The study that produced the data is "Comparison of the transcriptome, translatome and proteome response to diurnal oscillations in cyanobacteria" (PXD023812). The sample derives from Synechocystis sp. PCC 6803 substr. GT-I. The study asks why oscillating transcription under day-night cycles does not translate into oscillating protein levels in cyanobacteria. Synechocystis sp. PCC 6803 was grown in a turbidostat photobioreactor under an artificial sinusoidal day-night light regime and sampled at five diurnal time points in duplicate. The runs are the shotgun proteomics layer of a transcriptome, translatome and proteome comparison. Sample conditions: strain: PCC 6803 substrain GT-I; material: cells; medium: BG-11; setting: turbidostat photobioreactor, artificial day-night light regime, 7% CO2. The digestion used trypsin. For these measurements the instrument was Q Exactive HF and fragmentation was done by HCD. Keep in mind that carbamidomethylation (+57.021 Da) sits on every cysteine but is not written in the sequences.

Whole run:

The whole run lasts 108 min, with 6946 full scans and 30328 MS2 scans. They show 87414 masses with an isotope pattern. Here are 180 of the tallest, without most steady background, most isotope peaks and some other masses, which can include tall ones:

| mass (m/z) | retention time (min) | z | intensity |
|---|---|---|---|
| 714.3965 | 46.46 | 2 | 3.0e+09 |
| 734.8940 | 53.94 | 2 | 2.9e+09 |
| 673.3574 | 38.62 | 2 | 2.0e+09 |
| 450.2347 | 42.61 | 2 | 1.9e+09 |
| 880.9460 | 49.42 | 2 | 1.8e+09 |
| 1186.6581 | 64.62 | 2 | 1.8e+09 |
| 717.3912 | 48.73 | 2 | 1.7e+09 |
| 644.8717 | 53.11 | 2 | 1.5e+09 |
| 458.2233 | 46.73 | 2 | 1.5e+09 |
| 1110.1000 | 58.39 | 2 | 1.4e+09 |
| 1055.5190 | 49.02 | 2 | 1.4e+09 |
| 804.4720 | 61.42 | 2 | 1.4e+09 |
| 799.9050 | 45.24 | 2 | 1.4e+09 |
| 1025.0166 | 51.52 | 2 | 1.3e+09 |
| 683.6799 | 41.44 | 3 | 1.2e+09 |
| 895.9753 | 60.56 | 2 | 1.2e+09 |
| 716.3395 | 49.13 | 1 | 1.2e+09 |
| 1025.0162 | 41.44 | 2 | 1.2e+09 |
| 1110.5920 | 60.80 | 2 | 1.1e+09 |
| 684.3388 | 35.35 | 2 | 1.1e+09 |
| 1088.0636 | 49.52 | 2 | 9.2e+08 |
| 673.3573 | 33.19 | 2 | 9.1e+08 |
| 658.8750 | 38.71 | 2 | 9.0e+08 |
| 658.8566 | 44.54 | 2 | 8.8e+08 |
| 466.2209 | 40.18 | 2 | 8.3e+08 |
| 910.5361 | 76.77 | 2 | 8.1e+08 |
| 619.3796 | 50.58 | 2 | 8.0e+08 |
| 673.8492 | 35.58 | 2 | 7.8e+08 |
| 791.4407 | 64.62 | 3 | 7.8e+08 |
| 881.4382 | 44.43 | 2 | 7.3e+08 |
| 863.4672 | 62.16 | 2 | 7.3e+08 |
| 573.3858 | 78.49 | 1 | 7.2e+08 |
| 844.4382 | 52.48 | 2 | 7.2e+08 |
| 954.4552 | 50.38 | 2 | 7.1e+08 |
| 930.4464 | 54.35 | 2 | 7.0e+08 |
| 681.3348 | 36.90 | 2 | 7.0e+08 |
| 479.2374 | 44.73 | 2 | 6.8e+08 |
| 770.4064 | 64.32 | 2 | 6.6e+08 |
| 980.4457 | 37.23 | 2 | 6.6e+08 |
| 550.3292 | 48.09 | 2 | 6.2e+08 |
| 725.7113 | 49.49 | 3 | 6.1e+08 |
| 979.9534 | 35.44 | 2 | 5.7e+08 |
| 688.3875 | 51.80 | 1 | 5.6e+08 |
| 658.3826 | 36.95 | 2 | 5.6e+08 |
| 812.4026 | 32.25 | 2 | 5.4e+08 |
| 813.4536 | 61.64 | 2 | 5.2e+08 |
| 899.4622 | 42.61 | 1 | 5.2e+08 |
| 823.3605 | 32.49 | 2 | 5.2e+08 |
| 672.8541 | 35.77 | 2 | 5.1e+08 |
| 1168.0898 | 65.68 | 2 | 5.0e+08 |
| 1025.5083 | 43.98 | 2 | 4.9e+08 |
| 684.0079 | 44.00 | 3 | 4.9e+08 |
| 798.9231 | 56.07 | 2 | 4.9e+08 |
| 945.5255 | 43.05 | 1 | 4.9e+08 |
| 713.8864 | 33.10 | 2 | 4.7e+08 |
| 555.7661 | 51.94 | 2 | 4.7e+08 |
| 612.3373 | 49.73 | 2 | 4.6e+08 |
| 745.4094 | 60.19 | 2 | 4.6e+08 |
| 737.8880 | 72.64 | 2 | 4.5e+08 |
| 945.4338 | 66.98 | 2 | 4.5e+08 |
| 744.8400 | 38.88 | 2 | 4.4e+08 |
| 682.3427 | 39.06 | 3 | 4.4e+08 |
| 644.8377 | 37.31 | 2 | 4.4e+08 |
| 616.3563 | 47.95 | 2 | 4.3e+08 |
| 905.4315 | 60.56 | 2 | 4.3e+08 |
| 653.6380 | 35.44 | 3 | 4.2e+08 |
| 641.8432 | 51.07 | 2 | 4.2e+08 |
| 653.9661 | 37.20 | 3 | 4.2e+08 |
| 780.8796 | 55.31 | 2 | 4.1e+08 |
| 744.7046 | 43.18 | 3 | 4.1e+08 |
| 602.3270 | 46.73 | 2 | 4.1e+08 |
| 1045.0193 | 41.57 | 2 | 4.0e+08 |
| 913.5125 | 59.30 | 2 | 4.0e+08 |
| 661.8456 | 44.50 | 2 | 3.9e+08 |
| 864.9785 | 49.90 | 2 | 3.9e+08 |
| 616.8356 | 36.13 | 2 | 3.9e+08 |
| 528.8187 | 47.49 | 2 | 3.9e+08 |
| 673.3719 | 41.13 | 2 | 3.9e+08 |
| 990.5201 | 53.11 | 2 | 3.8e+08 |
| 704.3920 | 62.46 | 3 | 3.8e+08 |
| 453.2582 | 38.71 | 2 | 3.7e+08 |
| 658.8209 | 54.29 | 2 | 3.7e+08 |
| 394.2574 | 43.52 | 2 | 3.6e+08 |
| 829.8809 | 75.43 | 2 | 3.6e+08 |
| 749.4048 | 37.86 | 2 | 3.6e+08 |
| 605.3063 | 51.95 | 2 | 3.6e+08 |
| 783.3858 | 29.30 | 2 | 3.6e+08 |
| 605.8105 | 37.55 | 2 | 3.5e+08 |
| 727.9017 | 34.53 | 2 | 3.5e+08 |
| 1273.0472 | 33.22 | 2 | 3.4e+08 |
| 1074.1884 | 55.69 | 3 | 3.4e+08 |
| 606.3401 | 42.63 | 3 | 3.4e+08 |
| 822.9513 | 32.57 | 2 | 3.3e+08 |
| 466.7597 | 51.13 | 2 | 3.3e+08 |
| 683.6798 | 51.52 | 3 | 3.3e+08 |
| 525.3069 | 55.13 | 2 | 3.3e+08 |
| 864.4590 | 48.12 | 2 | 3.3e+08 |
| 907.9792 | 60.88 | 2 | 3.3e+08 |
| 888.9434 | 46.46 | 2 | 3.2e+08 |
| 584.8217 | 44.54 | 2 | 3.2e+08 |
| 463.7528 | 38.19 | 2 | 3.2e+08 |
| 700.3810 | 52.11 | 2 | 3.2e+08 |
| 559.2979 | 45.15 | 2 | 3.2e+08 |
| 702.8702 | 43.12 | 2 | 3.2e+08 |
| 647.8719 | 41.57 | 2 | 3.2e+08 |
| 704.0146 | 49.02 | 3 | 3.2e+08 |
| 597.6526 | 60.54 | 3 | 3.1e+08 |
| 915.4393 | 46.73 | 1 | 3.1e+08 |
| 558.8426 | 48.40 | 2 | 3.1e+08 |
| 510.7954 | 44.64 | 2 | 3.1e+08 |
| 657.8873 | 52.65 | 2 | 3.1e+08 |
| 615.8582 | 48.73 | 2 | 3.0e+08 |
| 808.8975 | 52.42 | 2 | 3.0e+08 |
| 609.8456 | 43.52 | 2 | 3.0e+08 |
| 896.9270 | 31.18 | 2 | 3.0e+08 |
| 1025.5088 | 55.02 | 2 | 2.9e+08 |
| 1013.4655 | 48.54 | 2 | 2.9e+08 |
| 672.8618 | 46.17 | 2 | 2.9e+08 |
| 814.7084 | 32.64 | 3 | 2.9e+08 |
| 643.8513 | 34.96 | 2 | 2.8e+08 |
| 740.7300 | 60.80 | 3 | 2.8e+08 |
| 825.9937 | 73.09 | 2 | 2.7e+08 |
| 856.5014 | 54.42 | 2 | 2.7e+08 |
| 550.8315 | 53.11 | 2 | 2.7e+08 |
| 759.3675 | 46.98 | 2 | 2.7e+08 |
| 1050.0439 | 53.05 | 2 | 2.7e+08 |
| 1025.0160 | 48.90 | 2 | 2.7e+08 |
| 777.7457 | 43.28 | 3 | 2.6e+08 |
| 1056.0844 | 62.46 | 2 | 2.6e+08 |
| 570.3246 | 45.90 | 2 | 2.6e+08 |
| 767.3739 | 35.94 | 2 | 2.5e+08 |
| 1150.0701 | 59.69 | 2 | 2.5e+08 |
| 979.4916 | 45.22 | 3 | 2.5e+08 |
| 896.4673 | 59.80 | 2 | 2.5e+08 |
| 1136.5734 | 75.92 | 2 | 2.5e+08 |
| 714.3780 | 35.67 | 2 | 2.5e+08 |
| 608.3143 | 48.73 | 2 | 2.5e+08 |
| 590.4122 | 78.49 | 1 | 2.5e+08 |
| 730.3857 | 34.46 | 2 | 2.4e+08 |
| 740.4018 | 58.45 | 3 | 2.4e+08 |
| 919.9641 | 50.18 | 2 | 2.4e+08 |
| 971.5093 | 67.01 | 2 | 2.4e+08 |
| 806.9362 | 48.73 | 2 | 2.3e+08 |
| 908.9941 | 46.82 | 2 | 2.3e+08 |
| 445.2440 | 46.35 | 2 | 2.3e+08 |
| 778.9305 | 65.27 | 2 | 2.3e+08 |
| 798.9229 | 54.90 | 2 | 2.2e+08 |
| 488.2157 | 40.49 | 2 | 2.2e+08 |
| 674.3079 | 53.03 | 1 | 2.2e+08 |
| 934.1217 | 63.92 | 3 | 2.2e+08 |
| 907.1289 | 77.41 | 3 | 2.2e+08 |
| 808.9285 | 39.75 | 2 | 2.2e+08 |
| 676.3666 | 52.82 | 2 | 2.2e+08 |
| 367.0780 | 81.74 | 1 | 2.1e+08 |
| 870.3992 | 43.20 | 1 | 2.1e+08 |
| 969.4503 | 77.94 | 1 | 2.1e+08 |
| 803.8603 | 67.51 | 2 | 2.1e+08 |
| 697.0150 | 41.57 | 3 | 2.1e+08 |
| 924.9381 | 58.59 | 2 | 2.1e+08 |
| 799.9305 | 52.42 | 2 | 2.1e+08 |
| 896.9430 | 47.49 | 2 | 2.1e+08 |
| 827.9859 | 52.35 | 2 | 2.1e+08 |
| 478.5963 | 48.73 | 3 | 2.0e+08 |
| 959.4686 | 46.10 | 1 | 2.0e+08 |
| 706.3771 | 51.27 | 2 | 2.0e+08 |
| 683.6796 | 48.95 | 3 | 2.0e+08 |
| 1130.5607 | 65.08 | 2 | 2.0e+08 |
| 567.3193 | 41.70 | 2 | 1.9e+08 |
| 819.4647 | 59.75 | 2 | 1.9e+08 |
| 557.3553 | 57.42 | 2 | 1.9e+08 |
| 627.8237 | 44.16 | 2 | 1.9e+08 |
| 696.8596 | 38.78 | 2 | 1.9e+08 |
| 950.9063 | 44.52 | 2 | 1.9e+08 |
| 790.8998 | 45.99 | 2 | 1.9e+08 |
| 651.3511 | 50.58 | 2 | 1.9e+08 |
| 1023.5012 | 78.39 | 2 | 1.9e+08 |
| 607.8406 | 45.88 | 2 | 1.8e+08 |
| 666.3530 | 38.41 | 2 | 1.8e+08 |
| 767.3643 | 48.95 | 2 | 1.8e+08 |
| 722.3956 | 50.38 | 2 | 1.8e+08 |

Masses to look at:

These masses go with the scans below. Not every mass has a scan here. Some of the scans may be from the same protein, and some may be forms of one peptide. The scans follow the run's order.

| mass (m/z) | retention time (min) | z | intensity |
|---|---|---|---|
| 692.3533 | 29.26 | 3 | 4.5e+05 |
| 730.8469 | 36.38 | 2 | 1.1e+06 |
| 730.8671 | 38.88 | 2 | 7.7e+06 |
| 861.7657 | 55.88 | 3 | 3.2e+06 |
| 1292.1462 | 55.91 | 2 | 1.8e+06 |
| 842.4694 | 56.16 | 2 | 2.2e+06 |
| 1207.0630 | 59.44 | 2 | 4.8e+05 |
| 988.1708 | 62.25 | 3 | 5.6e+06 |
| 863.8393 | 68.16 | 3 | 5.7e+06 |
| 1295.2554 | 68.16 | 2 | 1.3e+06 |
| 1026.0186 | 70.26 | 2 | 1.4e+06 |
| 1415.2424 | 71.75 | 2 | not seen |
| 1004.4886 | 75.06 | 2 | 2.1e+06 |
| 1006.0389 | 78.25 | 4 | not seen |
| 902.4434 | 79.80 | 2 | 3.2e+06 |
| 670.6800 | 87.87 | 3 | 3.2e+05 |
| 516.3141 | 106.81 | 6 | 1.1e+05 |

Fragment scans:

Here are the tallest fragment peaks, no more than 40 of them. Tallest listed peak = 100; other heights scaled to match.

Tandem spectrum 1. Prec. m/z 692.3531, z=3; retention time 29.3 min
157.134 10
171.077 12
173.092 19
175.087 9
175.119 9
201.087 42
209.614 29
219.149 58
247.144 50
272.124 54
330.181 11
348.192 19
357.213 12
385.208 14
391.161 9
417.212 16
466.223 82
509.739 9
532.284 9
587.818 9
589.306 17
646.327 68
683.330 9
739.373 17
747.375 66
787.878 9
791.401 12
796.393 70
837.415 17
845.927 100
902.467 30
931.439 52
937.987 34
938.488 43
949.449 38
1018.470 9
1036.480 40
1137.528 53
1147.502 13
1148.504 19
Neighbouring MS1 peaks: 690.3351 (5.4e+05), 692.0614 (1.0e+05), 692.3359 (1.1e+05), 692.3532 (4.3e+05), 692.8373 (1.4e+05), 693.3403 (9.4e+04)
Labelled peaks:
mz,ion
173.092,a2
175.119,y1
201.087,b2
272.124,b3
357.213,a4
385.208,b4
587.818,y11 2+
739.373,y14 2+
787.878,y15-NH3 2+
791.401,y8
796.393,y15 2+
837.415,y16-NH3 2+
845.927,y16 2+
902.467,y17 2+
937.987,y18 2+
938.488,y18 2+ iso1
Peptide: AEAIVNSTDRNLSNSGALSR 0.90

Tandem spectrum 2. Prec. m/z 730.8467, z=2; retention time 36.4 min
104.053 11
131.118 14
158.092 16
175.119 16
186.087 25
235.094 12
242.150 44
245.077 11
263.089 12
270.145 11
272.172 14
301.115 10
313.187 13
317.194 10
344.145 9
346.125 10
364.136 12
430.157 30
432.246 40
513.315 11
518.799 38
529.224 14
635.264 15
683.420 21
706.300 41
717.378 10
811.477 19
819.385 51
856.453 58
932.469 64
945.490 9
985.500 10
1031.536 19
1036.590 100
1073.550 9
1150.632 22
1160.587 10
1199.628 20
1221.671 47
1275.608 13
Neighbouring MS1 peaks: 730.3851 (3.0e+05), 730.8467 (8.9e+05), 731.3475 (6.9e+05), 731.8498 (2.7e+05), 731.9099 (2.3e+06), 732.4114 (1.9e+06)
Labelled peaks:
mz,ion
158.092,a2
175.119,y1
186.087,b2
301.115,b3
344.145,internal-DEV
346.125,internal-TDE
430.157,b4
529.224,b5
635.264,y5
706.300,y6
819.385,y7
932.469,y8
1031.536,y9
1160.587,y10
1275.608,y11
Peptide: NADEVILATDEDR 0.99

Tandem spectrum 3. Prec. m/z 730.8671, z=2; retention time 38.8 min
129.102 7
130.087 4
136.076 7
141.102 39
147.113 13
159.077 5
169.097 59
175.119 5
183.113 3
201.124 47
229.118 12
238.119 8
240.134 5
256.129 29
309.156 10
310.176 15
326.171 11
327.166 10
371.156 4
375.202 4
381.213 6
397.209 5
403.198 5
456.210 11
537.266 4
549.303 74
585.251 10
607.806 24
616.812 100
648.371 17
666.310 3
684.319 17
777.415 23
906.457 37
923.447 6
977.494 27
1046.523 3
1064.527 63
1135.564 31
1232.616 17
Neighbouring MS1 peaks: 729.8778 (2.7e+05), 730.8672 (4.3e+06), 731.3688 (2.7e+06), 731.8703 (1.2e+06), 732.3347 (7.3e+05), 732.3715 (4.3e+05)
Labelled peaks:
mz,ion
129.102,y1-H2O
130.087,y1-NH3
136.076,imm(Y)
141.102,internal-PA-CO
147.113,y1
159.077,internal-AS
169.097,internal-PA
201.124,a2
229.118,b2
238.119,internal-PAS-H2O
240.134,internal-PAA
256.129,internal-PAS
310.176,y2
326.171,b3
327.166,internal-PASA
381.213,y3
397.209,b4
403.198,internal-PAAY
456.210,internal-PASAE
537.266,b6-H2O
549.303,y5
585.251,internal-PASAEE
607.806,y12-H2O 2+
616.812,y12 2+
648.371,y6
666.310,b7-H2O
684.319,b7
777.415,y7
906.457,y8
977.494,y9
1046.523,y10-H2O
1064.527,y10
1135.564,y11
1232.616,y12
Peptide: DLPASAEEVPAAYK 0.99

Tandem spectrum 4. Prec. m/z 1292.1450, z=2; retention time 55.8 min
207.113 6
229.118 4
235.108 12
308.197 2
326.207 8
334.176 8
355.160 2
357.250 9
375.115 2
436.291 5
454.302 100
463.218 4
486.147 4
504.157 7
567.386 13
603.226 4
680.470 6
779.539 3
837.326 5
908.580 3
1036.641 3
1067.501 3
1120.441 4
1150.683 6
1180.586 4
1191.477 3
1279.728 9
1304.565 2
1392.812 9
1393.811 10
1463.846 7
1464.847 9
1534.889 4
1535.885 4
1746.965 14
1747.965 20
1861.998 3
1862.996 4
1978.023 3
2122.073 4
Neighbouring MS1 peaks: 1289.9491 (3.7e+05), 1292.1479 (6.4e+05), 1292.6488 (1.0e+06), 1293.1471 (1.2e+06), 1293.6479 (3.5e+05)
Labelled peaks:
mz,ion
207.113,a2
229.118,internal-VE
235.108,b2
308.197,internal-LPP
334.176,b3
355.160,internal-PDAA
357.250,y3
375.115,internal-GSDD
436.291,y4-H2O
454.302,y4
463.218,b4
567.386,y5
680.470,y6
779.539,y7
837.326,b8
908.580,y8
1036.641,y9
1120.441,b11
1150.683,y10
1191.477,b12
1279.728,y11
1304.565,b13
1392.812,y12
1393.811,y12 iso1
1463.846,y13
1464.847,y13 iso1
1534.889,y14
1535.885,y14 iso1
1746.965,y16
1747.965,y16 iso1
1861.998,y17
1862.996,y17 iso1
Peptide: AYVEGSDDPDAALENQEVILPPLK 0.99

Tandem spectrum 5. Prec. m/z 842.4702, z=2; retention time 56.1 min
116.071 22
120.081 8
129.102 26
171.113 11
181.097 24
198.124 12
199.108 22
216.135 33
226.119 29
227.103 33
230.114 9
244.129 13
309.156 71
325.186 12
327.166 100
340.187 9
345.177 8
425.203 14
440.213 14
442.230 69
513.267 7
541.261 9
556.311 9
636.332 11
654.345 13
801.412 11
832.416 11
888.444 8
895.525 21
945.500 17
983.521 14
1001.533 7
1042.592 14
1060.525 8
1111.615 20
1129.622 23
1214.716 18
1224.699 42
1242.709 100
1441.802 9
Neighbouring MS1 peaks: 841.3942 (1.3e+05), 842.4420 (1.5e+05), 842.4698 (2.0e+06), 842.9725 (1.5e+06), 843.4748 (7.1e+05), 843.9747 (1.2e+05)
Labelled peaks:
mz,ion
116.071,y1
120.081,imm(F)
171.113,internal-PT-CO
181.097,internal-PT-H2O
199.108,internal-PT
226.119,y2-H2O
227.103,y2-NH3
230.114,internal-TQ
244.129,y2
325.186,internal-PVQ
327.166,y3-H2O
345.177,y3
425.203,y4-NH3
440.213,internal-PVQD
442.230,y4
541.261,internal-PVQDT
556.311,b10-H2O 2+
654.345,internal-PVQDTI
895.525,b8
1042.592,b9
1111.615,b10-H2O
1129.622,b10
1214.716,a11
1224.699,b11-H2O
1242.709,b11
Peptide: KLPVQDTIFSLPTQP 0.99

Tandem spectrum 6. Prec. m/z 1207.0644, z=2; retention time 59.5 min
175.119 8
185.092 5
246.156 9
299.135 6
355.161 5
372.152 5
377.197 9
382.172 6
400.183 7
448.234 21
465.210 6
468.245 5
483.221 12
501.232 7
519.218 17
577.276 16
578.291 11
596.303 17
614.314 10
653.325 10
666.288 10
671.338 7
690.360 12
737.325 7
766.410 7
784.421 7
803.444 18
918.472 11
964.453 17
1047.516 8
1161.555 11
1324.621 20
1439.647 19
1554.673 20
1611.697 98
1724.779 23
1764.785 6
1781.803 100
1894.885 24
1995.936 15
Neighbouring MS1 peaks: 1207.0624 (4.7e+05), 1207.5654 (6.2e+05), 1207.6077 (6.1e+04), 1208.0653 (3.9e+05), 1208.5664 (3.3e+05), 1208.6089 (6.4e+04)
Labelled peaks:
mz,ion
175.119,y1
246.156,y2
299.135,b4-H2O
377.197,y3
400.183,b5-H2O
448.234,y4
501.232,b6-H2O
577.276,y5
614.314,b7-H2O
671.338,b8-H2O
690.360,y6
784.421,b9-H2O
803.444,y7
918.472,y8
1047.516,y9
1161.555,y10
1324.621,y11
1439.647,y12
1554.673,y13
1611.697,y14
1724.779,y15
1764.785,y16-NH3
1781.803,y16
1894.885,y17
1995.936,y18
Peptide: GASTTTLGLGDDYNEDLLEAMAR 0.99

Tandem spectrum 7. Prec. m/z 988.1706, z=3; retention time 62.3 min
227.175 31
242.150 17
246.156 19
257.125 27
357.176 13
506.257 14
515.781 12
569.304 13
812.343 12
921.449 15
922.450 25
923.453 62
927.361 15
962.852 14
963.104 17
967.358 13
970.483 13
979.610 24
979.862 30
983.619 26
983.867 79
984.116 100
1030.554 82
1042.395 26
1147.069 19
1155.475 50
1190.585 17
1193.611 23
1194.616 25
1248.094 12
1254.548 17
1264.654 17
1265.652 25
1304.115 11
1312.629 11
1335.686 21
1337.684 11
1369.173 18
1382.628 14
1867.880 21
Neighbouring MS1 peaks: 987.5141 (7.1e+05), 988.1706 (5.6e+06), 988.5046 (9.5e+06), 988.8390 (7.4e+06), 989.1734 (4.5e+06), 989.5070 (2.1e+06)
Labelled peaks:
mz,ion
227.175,b2
246.156,y2
357.176,internal-LQD
812.343,y6
927.361,y7
1042.395,y8
1147.069,y19 2+
1155.475,y9
1190.585,y20 2+
1248.094,y21 2+
1254.548,y10
1867.880,y15
Peptide: LILQDSPSLKPFLQQVLDDCYQDAR 0.90
Further peaks fit a co-eluting peptide: ANAIAQANTPIMDSLIAAYPNTLVNTSGK (3+, m/z 987.18): b3 257.125, y5 506.257, b6 569.304, y10 1030.554, y11 1193.611, y12 1264.654, y13 1335.686

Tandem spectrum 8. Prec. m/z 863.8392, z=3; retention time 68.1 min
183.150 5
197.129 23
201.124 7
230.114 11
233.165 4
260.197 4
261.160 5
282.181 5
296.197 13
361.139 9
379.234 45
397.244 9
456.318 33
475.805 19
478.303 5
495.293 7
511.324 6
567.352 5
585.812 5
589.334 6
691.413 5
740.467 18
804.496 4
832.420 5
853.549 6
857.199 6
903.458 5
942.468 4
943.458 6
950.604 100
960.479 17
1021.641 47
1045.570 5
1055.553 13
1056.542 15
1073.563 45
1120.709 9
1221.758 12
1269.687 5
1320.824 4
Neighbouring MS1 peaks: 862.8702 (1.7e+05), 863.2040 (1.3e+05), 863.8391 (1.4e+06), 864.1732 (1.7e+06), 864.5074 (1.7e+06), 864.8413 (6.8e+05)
Labelled peaks:
mz,ion
197.129,internal-PV
201.124,internal-VT
230.114,internal-TQ
233.165,a2
260.197,y2
261.160,b2
282.181,internal-APL
296.197,internal-PVV
397.244,internal-PVVT
456.318,y4
475.805,y9 2+
495.293,internal-PLGNL
511.324,y10 2+
567.352,internal-PVVTVA
589.334,b5
740.467,y7
832.420,b7
853.549,y8
903.458,b8
942.468,b9-H2O
943.458,b9-NH3
950.604,y9
960.479,b9
1021.641,y10
1045.570,a10
1055.553,b10-H2O
1056.542,b10-NH3
1073.563,b10
1120.709,y11
1221.758,y12
1269.687,b12
1320.824,y13
Peptide: LFTQVNEAGIPVVTVAPLGNLPVIK 0.99

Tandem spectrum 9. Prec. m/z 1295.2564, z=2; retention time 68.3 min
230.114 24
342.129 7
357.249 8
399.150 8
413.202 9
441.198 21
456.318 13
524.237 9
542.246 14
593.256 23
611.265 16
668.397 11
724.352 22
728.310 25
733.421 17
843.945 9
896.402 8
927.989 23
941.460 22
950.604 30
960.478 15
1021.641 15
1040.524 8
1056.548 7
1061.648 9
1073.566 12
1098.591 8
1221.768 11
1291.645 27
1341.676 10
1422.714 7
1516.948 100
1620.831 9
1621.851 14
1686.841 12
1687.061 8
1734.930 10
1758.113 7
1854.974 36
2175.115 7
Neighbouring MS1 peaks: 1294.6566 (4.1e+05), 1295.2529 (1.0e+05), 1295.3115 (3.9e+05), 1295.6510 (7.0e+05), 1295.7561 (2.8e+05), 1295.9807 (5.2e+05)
Same neutral mass as scan 8, in a different charge state and at about the same time. Recurring here: that scan's b9, b10, y4, y9, y10 and y12.
Labelled peaks:
mz,ion
456.318,y4
950.604,y9
960.478,b9
1021.641,y10
1056.548,b10-NH3
1073.566,b10
1221.768,y12
1516.948,y15
1687.061,y17
Peptide: LFTQVNEAGIPVVTVAPLGNLPVIK 0.90

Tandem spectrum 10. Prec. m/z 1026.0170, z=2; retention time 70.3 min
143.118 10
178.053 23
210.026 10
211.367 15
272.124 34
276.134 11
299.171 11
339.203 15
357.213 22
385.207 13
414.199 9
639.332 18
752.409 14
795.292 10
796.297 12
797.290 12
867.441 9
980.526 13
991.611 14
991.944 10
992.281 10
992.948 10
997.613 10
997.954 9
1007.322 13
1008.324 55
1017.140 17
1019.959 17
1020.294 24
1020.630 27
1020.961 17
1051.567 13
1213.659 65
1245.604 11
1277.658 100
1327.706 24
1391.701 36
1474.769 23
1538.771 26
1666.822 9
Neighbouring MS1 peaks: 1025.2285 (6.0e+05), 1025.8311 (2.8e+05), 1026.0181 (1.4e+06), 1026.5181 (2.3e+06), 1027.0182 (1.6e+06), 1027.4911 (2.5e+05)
Labelled peaks:
mz,ion
272.124,b3
299.171,internal-GIQ
357.213,a4
385.207,b4
414.199,internal-DGIQ
639.332,y5
752.409,y6
867.441,y7
980.526,y8
1051.567,y9
1213.659,y11-CH4SO
1277.658,y11
1327.706,y12-CH4SO
1391.701,y12
1474.769,y13-CH4SO
1538.771,y13
1666.822,y14
Peptide: VDGIQFNPEALDLFIM[Oxidation]GR 0.99

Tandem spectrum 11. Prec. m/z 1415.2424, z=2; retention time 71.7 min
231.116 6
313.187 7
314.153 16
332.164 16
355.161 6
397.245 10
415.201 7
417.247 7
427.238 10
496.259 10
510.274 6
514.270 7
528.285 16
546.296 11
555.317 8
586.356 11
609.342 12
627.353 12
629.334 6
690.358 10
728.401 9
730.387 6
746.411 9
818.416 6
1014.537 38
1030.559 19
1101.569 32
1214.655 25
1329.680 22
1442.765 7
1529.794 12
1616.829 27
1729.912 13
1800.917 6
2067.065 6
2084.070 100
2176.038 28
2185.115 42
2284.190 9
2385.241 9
Labelled peaks:
mz,ion
231.116,b2
314.153,b3-H2O
332.164,b3
355.161,internal-PEQ
397.245,internal-LSPV
417.247,y3
427.238,b4-H2O
528.285,b5-H2O
546.296,b5
627.353,b6-H2O
690.358,y5
728.401,b7-H2O
746.411,b7
818.416,y6
1014.537,y8
1101.569,y9
1214.655,y10
1329.680,y11
1442.765,y12
1529.794,y13
1616.829,y14
1729.912,y15
2084.070,y18
2185.115,y19
2284.190,y20
2385.241,y21
Peptide: MVTITVTPEQLSSLDLSPVQSWLER 0.99
Further peaks fit a co-eluting peptide: VNVIEVPNADADAALMAEYIGQQLER (2+, m/z 1415.21): b3 313.187, b5 555.317, y6 730.387, y20 2176.038

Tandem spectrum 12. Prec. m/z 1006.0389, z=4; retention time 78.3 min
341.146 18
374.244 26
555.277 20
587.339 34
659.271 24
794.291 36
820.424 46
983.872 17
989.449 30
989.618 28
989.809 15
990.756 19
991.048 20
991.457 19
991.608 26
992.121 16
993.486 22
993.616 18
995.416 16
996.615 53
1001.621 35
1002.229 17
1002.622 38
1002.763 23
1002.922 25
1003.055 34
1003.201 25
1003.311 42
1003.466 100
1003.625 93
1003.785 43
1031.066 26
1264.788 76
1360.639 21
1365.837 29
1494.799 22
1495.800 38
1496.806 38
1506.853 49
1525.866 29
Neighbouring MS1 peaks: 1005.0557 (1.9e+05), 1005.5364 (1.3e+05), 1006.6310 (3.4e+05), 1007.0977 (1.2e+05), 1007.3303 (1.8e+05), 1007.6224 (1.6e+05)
Labelled peaks:
mz,ion
820.424,b7
996.615,y9
1031.066,y19 2+
1360.639,b12
1506.853,y14
Peptide: FGPYIEIPQGEEIITASIPQDLTPADLNPEQVAVLLK as its M+2 isotope 0.60

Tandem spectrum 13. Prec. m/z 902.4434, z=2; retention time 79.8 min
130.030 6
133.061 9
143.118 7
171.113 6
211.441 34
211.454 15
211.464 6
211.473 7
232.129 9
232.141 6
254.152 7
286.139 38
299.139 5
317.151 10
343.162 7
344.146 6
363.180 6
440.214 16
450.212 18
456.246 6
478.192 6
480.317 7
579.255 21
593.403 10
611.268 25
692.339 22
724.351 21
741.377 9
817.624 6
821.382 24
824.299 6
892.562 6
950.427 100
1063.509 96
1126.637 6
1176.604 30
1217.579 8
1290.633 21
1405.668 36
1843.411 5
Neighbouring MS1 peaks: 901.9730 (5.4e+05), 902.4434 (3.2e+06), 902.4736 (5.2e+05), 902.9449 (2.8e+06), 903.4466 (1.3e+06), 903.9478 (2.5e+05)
Labelled peaks:
mz,ion
143.118,a2
171.113,b2
232.141,y2
286.139,b3
343.162,internal-LDN
344.146,internal-DLD
363.180,y3
450.212,y4
456.246,internal-LDNL
579.255,y5
611.268,b6-NH3
692.339,y6
724.351,b7-NH3
741.377,b7
821.382,y7
950.427,y8
1063.509,y9
1176.604,y10
1290.633,y11
1405.668,y12
Peptide: GLDLDNLIEEIESMGR 0.99

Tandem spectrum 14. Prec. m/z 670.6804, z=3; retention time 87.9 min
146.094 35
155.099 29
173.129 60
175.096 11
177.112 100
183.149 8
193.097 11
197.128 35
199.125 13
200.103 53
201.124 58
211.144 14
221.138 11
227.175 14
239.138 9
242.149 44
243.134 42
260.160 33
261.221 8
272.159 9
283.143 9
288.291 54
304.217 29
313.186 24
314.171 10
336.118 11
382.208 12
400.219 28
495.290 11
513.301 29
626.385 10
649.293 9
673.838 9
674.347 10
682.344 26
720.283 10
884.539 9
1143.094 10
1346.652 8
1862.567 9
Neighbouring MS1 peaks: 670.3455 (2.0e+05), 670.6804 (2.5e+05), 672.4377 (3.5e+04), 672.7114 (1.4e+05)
Labelled peaks:
mz,ion
173.129,a2
201.124,b2
242.149,y2-H2O
243.134,y2-NH3
260.160,y2
272.159,b3
313.186,y3-H2O
314.171,y3-NH3
336.118,internal-GYD
382.208,b4-H2O
400.219,b4
495.290,b5-H2O
513.301,b5
626.385,b6
Peptide: SLAQLLGYDLDDNFLAQL as its M+1 isotope 0.90

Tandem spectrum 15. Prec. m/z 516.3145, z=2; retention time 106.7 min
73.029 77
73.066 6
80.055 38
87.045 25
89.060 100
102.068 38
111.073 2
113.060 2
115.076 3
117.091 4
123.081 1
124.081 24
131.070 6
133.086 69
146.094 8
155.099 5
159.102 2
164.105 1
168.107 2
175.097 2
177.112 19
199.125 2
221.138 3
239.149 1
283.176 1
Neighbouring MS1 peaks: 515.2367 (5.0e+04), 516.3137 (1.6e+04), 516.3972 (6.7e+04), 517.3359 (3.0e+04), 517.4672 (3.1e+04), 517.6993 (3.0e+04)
Labelled peaks: none made
Peptide: no peptide assigned

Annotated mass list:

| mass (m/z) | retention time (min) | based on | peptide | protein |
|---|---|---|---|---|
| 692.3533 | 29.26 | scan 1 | AEAIVNSTDRNLSNSGALSR | Slr7060 protein (Q6ZED8) |
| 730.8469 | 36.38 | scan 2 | NADEVILATDEDR | topA |
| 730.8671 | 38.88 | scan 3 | DLPASAEEVPAAYK | topA |
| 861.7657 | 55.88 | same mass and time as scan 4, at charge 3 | AYVEGSDDPDAALENQEVILPPLK | topA |
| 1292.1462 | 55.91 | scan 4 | AYVEGSDDPDAALENQEVILPPLK | topA |
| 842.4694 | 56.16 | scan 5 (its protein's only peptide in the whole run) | KLPVQDTIFSLPTQP | Sll1358 protein (P73510) (rests on one peptide) |
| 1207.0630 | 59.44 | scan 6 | GASTTTLGLGDDYNEDLLEAMAR | Slr7060 protein (Q6ZED8) |
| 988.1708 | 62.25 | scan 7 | LILQDSPSLKPFLQQVLDDCYQDAR | Slr1203 protein (P73353) |
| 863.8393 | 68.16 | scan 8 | LFTQVNEAGIPVVTVAPLGNLPVIK | sdhB |
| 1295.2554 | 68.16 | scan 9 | LFTQVNEAGIPVVTVAPLGNLPVIK | sdhB |
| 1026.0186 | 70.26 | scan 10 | VDGIQFNPEALDLFIM[Oxidation]GR | Slr1097 protein (P72741) |
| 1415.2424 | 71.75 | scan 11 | MVTITVTPEQLSSLDLSPVQSWLER | Slr1097 protein (P72741) |
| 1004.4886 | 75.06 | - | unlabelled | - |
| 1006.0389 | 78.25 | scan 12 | FGPYIEIPQGEEIITASIPQDLTPADLNPEQVAVLLK as its M+2 isotope (uncertain) | topA, if the peptide is right |
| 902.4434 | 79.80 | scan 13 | GLDLDNLIEEIESMGR | Slr1203 protein (P73353) |
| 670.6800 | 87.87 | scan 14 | SLAQLLGYDLDDNFLAQL as its M+1 isotope | Slr1097 protein (P72741) |
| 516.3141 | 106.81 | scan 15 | unlabelled | - |

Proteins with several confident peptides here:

- Scans 1 and 6: 2 peptides of Slr7060 protein (slr7060, Q6ZED8). These scans cover residues 172-194 and 432-451 of its 588 residues.
- Scans 2, 3 and 4: 3 peptides of DNA topoisomerase 1 (topA, P73810). These scans cover residues 35-48, 86-98 and 439-462 of its 898 residues. Scan 12 may belong here too.
- Scans 7 and 13: 2 peptides of Slr1203 protein (slr1203, P73353). These scans cover residues 27-42 and 86-110 of its 145 residues.
- Scans 10, 11 and 14: 3 peptides of Slr1097 protein (slr1097, P72741). These scans cover residues 1-25, 108-125 and 146-163 of its 163 residues.